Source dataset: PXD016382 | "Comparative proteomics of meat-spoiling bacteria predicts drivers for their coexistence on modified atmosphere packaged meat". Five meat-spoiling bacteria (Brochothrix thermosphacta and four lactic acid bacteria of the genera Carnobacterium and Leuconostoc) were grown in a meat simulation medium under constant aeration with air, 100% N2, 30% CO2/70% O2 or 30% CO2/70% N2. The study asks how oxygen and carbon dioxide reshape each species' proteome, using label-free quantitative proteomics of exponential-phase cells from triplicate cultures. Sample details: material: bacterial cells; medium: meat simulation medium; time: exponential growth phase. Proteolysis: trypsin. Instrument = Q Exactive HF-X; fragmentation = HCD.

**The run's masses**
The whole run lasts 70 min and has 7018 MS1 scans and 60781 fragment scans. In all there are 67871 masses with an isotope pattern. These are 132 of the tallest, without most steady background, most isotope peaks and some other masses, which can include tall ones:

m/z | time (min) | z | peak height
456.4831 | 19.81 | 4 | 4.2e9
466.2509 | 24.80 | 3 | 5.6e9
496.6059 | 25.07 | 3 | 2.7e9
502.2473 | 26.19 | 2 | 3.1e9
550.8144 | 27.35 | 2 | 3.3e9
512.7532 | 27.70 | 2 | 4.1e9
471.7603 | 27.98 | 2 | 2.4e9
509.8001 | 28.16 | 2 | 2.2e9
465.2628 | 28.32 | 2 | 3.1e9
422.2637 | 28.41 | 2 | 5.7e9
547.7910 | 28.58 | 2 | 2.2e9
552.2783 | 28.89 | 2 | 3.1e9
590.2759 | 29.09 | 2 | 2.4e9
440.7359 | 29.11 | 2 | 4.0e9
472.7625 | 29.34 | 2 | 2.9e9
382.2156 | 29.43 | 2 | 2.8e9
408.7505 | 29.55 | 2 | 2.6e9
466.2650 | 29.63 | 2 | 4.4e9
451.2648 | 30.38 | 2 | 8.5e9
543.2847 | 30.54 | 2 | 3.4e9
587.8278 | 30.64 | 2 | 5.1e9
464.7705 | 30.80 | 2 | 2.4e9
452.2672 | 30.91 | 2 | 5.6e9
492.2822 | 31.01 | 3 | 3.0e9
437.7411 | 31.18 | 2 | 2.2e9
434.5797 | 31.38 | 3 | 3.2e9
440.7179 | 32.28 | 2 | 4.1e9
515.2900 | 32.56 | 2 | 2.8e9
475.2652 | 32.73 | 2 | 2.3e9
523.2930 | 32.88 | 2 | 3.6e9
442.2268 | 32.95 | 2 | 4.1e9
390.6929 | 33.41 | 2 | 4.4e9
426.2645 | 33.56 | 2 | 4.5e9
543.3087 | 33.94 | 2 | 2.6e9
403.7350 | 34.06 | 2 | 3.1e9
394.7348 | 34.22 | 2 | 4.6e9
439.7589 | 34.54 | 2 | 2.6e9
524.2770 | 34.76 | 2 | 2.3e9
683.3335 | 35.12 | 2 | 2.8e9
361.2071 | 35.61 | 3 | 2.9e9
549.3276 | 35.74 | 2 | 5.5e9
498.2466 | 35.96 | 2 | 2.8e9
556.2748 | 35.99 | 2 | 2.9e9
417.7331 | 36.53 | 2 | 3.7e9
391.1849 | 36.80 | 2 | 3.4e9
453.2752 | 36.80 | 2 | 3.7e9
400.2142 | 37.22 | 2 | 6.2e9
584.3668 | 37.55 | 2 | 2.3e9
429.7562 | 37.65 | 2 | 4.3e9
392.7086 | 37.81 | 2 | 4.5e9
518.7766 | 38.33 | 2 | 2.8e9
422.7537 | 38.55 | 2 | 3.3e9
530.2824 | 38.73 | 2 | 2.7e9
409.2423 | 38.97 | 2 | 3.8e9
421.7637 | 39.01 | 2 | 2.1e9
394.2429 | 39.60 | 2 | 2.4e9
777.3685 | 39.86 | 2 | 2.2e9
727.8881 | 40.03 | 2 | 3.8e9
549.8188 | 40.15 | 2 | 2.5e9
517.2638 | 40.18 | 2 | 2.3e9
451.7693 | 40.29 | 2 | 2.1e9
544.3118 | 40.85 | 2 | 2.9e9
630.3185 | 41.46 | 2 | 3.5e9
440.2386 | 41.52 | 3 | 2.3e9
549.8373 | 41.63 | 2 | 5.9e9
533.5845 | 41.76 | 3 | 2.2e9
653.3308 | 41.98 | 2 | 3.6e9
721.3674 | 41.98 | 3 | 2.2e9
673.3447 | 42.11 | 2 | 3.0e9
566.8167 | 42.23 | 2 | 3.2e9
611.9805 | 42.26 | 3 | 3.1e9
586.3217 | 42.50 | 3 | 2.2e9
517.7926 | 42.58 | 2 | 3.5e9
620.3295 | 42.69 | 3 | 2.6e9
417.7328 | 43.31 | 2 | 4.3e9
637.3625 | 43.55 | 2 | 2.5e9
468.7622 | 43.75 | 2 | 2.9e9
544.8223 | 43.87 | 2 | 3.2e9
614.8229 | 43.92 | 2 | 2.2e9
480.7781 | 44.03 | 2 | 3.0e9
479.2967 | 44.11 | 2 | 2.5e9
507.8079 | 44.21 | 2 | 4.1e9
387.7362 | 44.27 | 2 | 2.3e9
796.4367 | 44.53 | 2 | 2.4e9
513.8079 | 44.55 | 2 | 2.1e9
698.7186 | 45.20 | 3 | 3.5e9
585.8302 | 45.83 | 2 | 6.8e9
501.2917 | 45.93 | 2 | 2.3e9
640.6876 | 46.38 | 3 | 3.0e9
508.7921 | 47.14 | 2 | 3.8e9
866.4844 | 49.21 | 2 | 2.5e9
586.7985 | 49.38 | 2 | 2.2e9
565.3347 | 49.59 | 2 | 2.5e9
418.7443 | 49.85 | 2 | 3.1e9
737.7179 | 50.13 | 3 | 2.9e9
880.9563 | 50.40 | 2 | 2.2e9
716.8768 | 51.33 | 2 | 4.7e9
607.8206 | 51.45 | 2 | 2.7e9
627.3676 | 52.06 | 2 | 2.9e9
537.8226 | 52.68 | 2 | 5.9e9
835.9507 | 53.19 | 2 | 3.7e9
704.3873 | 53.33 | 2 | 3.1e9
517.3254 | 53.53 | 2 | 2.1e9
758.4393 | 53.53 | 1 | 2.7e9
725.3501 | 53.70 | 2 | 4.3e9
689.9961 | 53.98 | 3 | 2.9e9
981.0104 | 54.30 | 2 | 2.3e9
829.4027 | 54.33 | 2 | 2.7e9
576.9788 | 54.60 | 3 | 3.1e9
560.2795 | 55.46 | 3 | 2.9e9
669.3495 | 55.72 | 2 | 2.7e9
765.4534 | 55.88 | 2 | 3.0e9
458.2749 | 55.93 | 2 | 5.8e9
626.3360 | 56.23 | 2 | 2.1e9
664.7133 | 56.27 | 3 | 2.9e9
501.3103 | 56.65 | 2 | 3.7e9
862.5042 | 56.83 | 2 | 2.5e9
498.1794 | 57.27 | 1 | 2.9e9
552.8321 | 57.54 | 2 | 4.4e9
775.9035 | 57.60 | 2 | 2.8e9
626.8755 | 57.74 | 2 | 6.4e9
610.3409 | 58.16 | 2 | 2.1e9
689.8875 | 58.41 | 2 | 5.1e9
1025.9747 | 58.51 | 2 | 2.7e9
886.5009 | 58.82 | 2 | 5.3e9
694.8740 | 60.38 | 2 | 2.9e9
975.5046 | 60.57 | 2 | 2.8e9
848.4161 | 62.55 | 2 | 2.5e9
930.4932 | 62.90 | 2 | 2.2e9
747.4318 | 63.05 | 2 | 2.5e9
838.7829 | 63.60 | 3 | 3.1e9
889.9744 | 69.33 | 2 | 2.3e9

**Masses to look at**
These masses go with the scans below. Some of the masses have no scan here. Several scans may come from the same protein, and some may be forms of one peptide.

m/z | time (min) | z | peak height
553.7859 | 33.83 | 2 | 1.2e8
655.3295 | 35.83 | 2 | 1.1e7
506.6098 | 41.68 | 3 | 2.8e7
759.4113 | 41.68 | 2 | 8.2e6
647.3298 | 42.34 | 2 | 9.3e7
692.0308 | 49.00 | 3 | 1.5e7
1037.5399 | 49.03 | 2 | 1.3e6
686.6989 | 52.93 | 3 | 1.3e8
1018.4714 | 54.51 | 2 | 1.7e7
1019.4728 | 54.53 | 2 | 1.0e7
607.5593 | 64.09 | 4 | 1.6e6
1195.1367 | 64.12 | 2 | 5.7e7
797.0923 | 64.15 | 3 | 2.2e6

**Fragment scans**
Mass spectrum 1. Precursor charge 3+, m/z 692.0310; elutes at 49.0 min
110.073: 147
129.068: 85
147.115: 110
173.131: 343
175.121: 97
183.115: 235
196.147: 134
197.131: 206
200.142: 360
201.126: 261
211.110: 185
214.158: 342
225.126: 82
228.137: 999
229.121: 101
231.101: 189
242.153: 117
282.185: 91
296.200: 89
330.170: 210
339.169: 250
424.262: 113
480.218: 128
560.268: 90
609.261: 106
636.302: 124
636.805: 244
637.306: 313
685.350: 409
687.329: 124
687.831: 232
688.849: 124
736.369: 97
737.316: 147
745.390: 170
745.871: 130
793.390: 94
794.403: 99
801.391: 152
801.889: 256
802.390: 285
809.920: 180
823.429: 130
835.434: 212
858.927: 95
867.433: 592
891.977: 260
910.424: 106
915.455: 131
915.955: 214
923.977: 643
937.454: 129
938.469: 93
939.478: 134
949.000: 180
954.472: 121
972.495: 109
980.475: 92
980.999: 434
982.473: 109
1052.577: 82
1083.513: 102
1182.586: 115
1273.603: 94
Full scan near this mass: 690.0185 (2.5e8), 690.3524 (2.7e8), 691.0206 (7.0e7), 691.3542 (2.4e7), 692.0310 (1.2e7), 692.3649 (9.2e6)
Leading candidate: INIDELRPSVSIQEAM[Oxidation]DK
Est. probability: 99%
Assigned peaks:
y1: 147.115
a2: 200.142
b2-NH3: 211.110
b2: 228.137
y4: 480.218
y5: 609.261
y12 2+: 688.849
y6: 737.316
y13 2+: 745.390
y14 2+: 809.920
y15-CH4SO 2+: 835.434
y15-NH3 2+: 858.927
y15 2+: 867.433
y16-CH4SO 2+: 891.977
y16-NH3 2+: 915.455
y16-NH3 2+ 13C: 915.955
y16 2+: 923.977
y17-CH4SO 2+: 949.000
y17 2+: 980.999
Likely interfering peptide: VTVEMSPYDLTK/2 at m/z 691.86, with b2 201.126, y7 823.429, y8 954.472, y9 1083.513, y10 1182.586

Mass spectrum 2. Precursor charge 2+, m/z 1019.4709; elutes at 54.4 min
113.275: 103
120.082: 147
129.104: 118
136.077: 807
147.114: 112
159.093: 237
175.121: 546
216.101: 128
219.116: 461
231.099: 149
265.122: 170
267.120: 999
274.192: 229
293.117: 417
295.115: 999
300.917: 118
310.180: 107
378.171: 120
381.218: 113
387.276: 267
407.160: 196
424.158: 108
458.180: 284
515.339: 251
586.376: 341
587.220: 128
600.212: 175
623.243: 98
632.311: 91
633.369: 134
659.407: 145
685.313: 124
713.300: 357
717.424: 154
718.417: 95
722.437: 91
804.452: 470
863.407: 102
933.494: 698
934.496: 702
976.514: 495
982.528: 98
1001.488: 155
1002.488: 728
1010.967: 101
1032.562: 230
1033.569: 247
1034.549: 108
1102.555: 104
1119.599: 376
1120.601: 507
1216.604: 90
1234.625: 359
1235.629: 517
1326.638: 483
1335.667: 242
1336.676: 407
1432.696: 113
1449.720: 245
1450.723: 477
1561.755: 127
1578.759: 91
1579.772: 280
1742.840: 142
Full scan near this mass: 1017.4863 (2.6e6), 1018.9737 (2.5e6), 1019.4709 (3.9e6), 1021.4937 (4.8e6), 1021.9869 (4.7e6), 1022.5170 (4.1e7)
Leading candidate: YMYENTDSVESMAQLVR isolated at M+2
Est. probability: 95%
Assigned peaks:
Imm-Y: 136.077
y1: 175.121
int NT: 216.101
int YE-CO: 265.122
a2: 267.120
y2: 274.192
int YE: 293.117
b2: 295.115
y3: 387.276
int YEN: 407.160
int MYE: 424.158
b3: 458.180
y4: 515.339
y5: 586.376
b4: 587.220
y6: 717.424
y7: 804.452
y8: 933.494
y8 13C: 934.496
y9: 1032.562
y9 13C: 1033.569
y10: 1119.599
y10 13C: 1120.601
y11-H2O: 1216.604
y11: 1234.625
y11 13C: 1235.629
y12: 1335.667
y12 13C: 1336.676
y13-NH3: 1432.696
y13: 1449.720
y13 13C: 1450.723
y14-NH3: 1561.755
y14: 1578.759
y14 13C: 1579.772

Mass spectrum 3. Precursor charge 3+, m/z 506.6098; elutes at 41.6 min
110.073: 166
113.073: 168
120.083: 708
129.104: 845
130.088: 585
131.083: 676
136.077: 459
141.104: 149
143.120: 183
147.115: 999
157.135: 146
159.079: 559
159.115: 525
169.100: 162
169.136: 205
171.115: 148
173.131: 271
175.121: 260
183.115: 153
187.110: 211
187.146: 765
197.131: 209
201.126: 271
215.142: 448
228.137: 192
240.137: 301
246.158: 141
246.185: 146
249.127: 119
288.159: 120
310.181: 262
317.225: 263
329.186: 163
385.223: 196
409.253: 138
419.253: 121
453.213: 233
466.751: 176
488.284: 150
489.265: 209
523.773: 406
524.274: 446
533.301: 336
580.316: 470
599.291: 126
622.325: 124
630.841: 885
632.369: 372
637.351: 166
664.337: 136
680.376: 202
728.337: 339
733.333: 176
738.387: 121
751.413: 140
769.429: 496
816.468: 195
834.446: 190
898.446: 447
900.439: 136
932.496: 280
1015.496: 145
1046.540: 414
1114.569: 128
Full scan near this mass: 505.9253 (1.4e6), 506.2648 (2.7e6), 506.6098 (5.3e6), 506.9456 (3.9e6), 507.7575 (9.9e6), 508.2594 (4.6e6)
Leading candidate: ASVTLNYHVTDAVK
Est. probability: 99%
Assigned peaks:
Imm-H: 110.073
y1-H2O: 129.104
y1-NH3: 130.088
a2: 131.083
Imm-Y: 136.077
int AV-CO: 143.120
y1: 147.115
b2: 159.079
y3 2+: 159.115
int SV-H2O: 169.100
int AV: 171.115
int VT-CO: 173.131
int VT-H2O: 183.115
int SV: 187.110
int TL-CO: 187.146
int TL-H2O: 197.131
int VT: 201.126
int TL: 215.142
int LN: 228.137
b3-H2O: 240.137
y2: 246.185
int SVT: 288.159
y3: 317.225
int TLN: 329.186
y7 2+: 385.223
int HVTD: 453.213
y8 2+: 466.751
y9 2+: 523.773
y9 2+ 13C: 524.274
y5: 533.301
y10 2+: 580.316
y11-NH3 2+: 622.325
y11 2+: 630.841
y6: 632.369
y12 2+: 680.376
y7-H2O: 751.413
y7: 769.429
y8: 932.496
y9: 1046.540

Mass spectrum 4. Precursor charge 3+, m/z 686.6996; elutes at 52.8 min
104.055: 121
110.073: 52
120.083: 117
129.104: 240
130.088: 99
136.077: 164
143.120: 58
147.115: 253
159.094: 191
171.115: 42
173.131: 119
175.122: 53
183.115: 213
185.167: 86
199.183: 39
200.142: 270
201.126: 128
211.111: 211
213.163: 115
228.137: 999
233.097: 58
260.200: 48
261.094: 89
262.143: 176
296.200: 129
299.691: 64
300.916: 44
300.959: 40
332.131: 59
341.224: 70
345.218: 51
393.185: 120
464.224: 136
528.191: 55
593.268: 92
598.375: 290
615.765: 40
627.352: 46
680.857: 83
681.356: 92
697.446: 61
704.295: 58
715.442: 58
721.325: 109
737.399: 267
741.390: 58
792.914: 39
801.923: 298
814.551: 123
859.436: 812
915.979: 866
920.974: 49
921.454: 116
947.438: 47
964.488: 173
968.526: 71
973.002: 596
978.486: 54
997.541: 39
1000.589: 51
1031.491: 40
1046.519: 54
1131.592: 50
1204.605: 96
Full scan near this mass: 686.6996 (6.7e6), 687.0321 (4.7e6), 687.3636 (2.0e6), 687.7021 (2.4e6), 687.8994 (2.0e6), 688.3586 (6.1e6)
Compared with scan 1, this peptide measures about 15.99 Da lighter. Recurring here: that scan's b2 and y1. Moved by the same mass, divided by the ion's charge: that scan's y4 to 464.224, y5 to 593.268, y6 to 721.325, y12 2+ to 680.857, y13 2+ to 737.399.
Leading candidate: INIDELRPSVSIQEAMDK
Est. probability: 99%
Assigned peaks:
Imm-M: 104.055
y1-H2O: 129.104
y1-NH3: 130.088
y1: 147.115
int SI-CO: 173.131
int SI-H2O: 183.115
a2: 200.142
int SI: 201.126
b2-NH3: 211.111
b2: 228.137
y2: 262.143
int EAM: 332.131
b3: 341.224
y3: 393.185
y4: 464.224
y5: 593.268
y12 2+: 680.857
b6-NH3: 681.356
y6-NH3: 704.295
y6: 721.325
y13 2+: 737.399
y14-H2O 2+: 792.914
y14 2+: 801.923
y15 2+: 859.436
y16 2+: 915.979
y8: 921.454
y17-NH3 2+: 964.488
y17 2+: 973.002
y11: 1204.605

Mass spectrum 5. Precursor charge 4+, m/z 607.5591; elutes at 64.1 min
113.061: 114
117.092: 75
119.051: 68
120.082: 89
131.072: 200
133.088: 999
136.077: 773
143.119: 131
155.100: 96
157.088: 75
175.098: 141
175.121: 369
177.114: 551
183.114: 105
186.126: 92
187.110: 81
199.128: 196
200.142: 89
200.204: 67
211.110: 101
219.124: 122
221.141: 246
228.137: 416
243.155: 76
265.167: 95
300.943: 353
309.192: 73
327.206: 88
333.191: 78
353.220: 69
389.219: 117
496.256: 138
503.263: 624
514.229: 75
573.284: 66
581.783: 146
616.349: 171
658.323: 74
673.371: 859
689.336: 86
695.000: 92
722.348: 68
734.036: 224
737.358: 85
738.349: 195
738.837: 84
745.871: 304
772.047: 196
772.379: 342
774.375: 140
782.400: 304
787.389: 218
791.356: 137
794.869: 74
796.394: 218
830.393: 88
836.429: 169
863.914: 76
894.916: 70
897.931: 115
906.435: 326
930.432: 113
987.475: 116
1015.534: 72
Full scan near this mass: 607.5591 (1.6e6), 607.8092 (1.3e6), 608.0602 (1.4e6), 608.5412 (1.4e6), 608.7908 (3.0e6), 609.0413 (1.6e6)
Leading candidate: INVQLAEAIGDLTNTYGINVDR + a calcium ion in place of two protons (+37.947 Da) (site open)
Est. probability: 90%
Assigned peaks:
Imm-Y: 136.077
y1: 175.121
a2: 200.142
b2-NH3: 211.110
b2: 228.137
b3-H2O: 309.192
b3: 327.206
y3: 389.219
y4: 503.263
y5: 616.349
y6: 673.371
y14 2+: 794.869
y15 2+: 830.393
y7: 836.429
y16 2+: 894.916
y17 2+: 930.432

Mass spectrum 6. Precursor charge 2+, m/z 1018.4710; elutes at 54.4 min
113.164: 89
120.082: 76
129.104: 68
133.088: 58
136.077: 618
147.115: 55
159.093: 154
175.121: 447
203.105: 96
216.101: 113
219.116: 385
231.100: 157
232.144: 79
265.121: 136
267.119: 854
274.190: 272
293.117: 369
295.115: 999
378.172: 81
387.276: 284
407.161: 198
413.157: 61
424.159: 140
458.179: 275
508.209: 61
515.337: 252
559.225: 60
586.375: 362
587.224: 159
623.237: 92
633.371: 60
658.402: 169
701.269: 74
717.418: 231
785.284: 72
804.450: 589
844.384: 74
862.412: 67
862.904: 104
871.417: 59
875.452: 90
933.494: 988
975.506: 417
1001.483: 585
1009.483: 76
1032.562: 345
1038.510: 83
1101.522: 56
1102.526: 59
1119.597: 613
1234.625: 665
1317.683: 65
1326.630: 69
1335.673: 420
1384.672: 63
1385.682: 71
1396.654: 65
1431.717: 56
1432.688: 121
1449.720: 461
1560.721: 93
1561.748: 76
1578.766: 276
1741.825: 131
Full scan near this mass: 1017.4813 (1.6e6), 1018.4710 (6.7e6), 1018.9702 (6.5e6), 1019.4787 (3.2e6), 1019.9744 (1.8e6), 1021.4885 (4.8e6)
Leading candidate: YMYENTDSVESMAQLVR
Est. probability: 99%
Assigned peaks:
Imm-Y: 136.077
y1: 175.121
int NT: 216.101
int YE-CO: 265.121
a2: 267.119
y2: 274.190
int YE: 293.117
b2: 295.115
y3: 387.276
int YEN: 407.161
int MYE: 424.159
b3: 458.179
int YENT: 508.209
y4: 515.337
a4: 559.225
y5: 586.375
b4: 587.224
b5: 701.269
y6: 717.418
b6-NH3: 785.284
y7: 804.450
y15-H2O 2+: 862.412
y15-NH3 2+: 862.904
y15 2+: 871.417
y8: 933.494
y9: 1032.562
y10: 1119.597
y11: 1234.625
y12: 1335.673
y13-H2O: 1431.717
y13-NH3: 1432.688
y13: 1449.720
y14-NH3: 1561.748
y14: 1578.766
y15: 1741.825

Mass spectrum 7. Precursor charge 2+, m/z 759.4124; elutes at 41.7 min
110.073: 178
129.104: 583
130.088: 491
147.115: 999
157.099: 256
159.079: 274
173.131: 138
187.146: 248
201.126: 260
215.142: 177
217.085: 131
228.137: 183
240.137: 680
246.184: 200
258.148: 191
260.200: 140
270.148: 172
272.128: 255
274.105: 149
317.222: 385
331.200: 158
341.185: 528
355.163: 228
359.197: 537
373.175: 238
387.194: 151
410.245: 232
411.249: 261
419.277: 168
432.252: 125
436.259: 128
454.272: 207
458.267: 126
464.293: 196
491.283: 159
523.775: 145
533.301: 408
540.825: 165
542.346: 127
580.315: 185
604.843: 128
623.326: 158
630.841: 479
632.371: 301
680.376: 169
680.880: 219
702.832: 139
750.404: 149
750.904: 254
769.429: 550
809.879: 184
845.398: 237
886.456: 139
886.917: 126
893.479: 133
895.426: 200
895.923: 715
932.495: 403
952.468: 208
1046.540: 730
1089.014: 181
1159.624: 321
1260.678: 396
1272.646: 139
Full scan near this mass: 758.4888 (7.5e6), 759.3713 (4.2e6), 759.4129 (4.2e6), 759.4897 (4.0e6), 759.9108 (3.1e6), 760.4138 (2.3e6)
Same neutral mass as scan 3, in a different charge state and at about the same time. Recurring here: scan 3's y6, y7, y8, y9, y9 2+, y10 2+, y11 2+ and y12 2+.
Leading candidate: ASVTLNYHVTDAVK
Est. probability: 99%
Assigned peaks:
Imm-H: 110.073
y1-H2O: 129.104
y1-NH3: 130.088
y1: 147.115
b2: 159.079
int VT-CO: 173.131
int TL-CO: 187.146
int VT: 201.126
int TL: 215.142
int TD: 217.085
int LN: 228.137
b3-H2O: 240.137
y2: 246.184
b3: 258.148
y3: 317.222
a4: 331.200
b4-H2O: 341.185
b4: 359.197
int VTDA: 387.194
y4: 432.252
b5-H2O: 454.272
y9 2+: 523.775
y5: 533.301
y10 2+: 580.315
y11 2+: 630.841
y6: 632.371
y12 2+: 680.376
y12 2+ 13C: 680.880
p-H2O 2+: 750.404
p-NH3 2+: 750.904
y7: 769.429
b8: 886.456
y8: 932.495
y9: 1046.540
y10: 1159.624
y11: 1260.678
b12: 1272.646

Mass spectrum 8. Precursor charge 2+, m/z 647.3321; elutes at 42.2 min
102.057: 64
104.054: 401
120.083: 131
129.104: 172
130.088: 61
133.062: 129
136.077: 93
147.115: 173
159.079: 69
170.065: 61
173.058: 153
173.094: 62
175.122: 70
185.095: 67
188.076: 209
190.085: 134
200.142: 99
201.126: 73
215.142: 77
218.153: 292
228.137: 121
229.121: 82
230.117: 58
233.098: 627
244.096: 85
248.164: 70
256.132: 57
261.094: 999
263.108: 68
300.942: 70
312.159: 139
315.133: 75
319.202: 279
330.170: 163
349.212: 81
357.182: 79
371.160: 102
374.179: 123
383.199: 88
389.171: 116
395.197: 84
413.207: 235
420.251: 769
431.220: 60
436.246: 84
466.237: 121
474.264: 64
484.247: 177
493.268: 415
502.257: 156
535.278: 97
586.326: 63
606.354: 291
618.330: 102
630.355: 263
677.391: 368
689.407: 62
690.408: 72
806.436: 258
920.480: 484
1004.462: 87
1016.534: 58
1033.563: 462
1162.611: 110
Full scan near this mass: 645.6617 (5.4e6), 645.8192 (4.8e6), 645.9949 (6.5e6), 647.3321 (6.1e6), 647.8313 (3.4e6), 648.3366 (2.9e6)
Leading candidate: MELNEALGSTTK
Est. probability: 99%
Assigned peaks:
Imm-E: 102.057
Imm-M: 104.054
y1-H2O: 129.104
y1-NH3: 130.088
y1: 147.115
int LN-CO: 200.142
int LN: 228.137
a2: 233.098
int NE: 244.096
y2: 248.164
b2: 261.094
int NEA: 315.133
y3: 349.212
int ELN: 357.182
b3: 374.179
y4: 436.246
y5: 493.268
y6: 606.354
y7: 677.391
y8: 806.436
y9: 920.480
y10-NH3: 1016.534
y10: 1033.563
y11: 1162.611

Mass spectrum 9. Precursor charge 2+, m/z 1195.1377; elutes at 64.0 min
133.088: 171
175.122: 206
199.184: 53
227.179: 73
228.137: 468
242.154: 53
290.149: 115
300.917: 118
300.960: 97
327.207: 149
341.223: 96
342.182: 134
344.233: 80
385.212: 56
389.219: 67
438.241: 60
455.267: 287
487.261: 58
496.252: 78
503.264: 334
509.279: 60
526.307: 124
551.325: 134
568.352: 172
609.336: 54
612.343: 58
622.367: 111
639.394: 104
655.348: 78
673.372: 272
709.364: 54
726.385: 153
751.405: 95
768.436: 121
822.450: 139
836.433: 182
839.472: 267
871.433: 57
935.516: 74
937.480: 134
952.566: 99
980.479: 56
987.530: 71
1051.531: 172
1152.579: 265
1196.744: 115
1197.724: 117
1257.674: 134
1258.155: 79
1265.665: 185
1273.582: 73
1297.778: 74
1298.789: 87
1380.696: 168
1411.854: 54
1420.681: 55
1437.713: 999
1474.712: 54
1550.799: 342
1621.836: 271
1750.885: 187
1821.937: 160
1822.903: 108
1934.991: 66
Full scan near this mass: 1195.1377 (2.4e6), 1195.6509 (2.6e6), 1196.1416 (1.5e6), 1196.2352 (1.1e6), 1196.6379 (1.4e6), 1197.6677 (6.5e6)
Compared with scan 5, this peptide measures about 37.95 Da lighter. Recurring here: that scan's b2, b3, y1, y3, y4, y6 and y7.
Leading candidate: INVQLAEAIGDLTNTYGINVDR
Est. probability: 95%
Assigned peaks:
y1: 175.122
b2: 228.137
int QL: 242.154
y2: 290.149
b3: 327.207
int VQL: 341.223
int NVQ: 342.182
int LAEA: 385.212
y3: 389.219
b4-NH3: 438.241
b4: 455.267
y4: 503.264
b5-NH3: 551.325
b5: 568.352
b6-NH3: 622.367
b6: 639.394
y6: 673.372
b7-NH3: 751.405
b7: 768.436
b8-NH3: 822.450
y7: 836.433
b8: 839.472
y8: 937.480
b9: 952.566
y9: 1051.531
y10: 1152.579
y11: 1265.665
y12: 1380.696
y13-NH3: 1420.681
y13: 1437.713
y14: 1550.799
y15: 1621.836
y16: 1750.885
y17: 1821.937
y18: 1934.991

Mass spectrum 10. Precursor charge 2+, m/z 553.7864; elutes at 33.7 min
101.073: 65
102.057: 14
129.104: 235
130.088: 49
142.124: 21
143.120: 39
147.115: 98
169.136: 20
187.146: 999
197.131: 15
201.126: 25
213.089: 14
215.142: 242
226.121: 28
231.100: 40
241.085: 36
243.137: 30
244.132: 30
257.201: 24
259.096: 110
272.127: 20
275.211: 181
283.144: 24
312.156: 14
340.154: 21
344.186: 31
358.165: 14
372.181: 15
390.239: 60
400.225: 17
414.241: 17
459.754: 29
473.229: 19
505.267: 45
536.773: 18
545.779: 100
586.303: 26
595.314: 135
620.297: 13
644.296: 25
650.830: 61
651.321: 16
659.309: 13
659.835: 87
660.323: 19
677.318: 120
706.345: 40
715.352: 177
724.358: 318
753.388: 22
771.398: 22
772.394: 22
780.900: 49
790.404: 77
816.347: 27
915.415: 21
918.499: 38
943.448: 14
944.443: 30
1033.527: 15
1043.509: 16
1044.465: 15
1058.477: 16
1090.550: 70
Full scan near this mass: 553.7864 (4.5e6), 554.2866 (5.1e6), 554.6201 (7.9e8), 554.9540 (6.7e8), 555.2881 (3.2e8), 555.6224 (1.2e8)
Leading candidate: ATNDALMATAK
Est. probability: 60%
Lower-ranked matches: something else - 40%
Assigned peaks:
y1-H2O: 129.104
y1-NH3: 130.088
y1: 147.115
y2-NH3: 201.126
y4: 390.239

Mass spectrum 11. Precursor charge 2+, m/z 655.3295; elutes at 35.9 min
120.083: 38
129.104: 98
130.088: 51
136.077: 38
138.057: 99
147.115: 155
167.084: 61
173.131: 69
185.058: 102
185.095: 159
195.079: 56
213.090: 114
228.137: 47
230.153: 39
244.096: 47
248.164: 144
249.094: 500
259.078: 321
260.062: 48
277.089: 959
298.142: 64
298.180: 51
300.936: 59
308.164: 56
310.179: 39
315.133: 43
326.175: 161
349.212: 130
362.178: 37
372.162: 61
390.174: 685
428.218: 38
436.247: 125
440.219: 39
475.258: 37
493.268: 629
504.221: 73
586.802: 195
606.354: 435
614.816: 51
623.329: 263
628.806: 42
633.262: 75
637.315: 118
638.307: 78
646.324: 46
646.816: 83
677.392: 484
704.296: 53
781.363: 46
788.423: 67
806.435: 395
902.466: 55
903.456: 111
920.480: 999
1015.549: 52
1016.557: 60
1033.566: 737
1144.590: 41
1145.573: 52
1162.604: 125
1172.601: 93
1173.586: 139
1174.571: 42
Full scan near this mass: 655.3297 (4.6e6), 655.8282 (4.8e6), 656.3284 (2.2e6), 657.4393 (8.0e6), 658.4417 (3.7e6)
Against scan 8, this peptide measures about 15.99 Da heavier. Shared peaks include scan 8's y4, y5, y6, y7, y8, y9, y10 and y11. Shifted by that mass: that scan's b2 to 277.089, b3 to 390.174.
Leading candidate: M[Oxidation]ELNEALGSTTK
Est. probability: 99%
Assigned peaks:
y1-H2O: 129.104
y1-NH3: 130.088
y1: 147.115
b2-CH4SO: 213.090
int LN: 228.137
y2-H2O: 230.153
int NE: 244.096
y2: 248.164
a2: 249.094
b2-H2O: 259.078
b2: 277.089
int NEA: 315.133
b3-CH4SO: 326.175
y3: 349.212
a3: 362.178
b3-H2O: 372.162
b3: 390.174
int LNEA: 428.218
y4: 436.247
b4-CH4SO: 440.219
y5-H2O: 475.258
y5: 493.268
b4: 504.221
y6: 606.354
p-CH4SO 2+: 623.329
b5: 633.262
p-H2O 2+: 646.324
p-NH3 2+: 646.816
y7: 677.392
b6: 704.296
y8-H2O: 788.423
y8: 806.435
y9-H2O: 902.466
y9-NH3: 903.456
y9: 920.480
y10-H2O: 1015.549
y10-H2O 13C: 1016.557
y10: 1033.566
y11-H2O: 1144.590
y11-NH3: 1145.573
y11: 1162.604

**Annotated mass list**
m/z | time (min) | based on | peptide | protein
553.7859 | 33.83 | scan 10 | ATNDALMATAK (uncertain) | SPFH domain-containing protein (A0ABS7V524), if the peptide is right
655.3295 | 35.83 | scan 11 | M[Oxidation]ELNEALGSTTK | SPFH domain-containing protein (A0ABS7V524)
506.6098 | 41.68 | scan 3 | ASVTLNYHVTDAVK | SPFH domain-containing protein (A0ABS7V524)
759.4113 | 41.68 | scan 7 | ASVTLNYHVTDAVK | SPFH domain-containing protein (A0ABS7V524)
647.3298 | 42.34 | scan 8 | MELNEALGSTTK | SPFH domain-containing protein (A0ABS7V524)
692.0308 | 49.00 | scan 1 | INIDELRPSVSIQEAM[Oxidation]DK | SPFH domain-containing protein (A0ABS7V524)
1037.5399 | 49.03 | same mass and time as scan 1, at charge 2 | INIDELRPSVSIQEAM[Oxidation]DK | SPFH domain-containing protein (A0ABS7V524)
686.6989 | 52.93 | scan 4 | INIDELRPSVSIQEAMDK | SPFH domain-containing protein (A0ABS7V524)
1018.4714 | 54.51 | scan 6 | YMYENTDSVESMAQLVR | SPFH domain-containing protein (A0ABS7V524)
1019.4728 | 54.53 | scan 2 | YMYENTDSVESMAQLVR isolated at M+2 | SPFH domain-containing protein (A0ABS7V524)
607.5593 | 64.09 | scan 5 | INVQLAEAIGDLTNTYGINVDR with a calcium ion in place of two protons (+37.947 Da) (unlocalised) | SPFH domain-containing protein (A0ABS7V524)
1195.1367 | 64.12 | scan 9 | INVQLAEAIGDLTNTYGINVDR | SPFH domain-containing protein (A0ABS7V524)
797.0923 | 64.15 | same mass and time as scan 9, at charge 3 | INVQLAEAIGDLTNTYGINVDR | SPFH domain-containing protein (A0ABS7V524)

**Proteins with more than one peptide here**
- Scans 1, 2, 3, 4, 5, 6, 7, 8, 9 and 11: 5 peptides of SPFH domain-containing protein (KIJ07_06450, A0ABS7V524). These scans cover residues 66-96 and 106-157 of its 271 residues. Scan 10 may belong here too.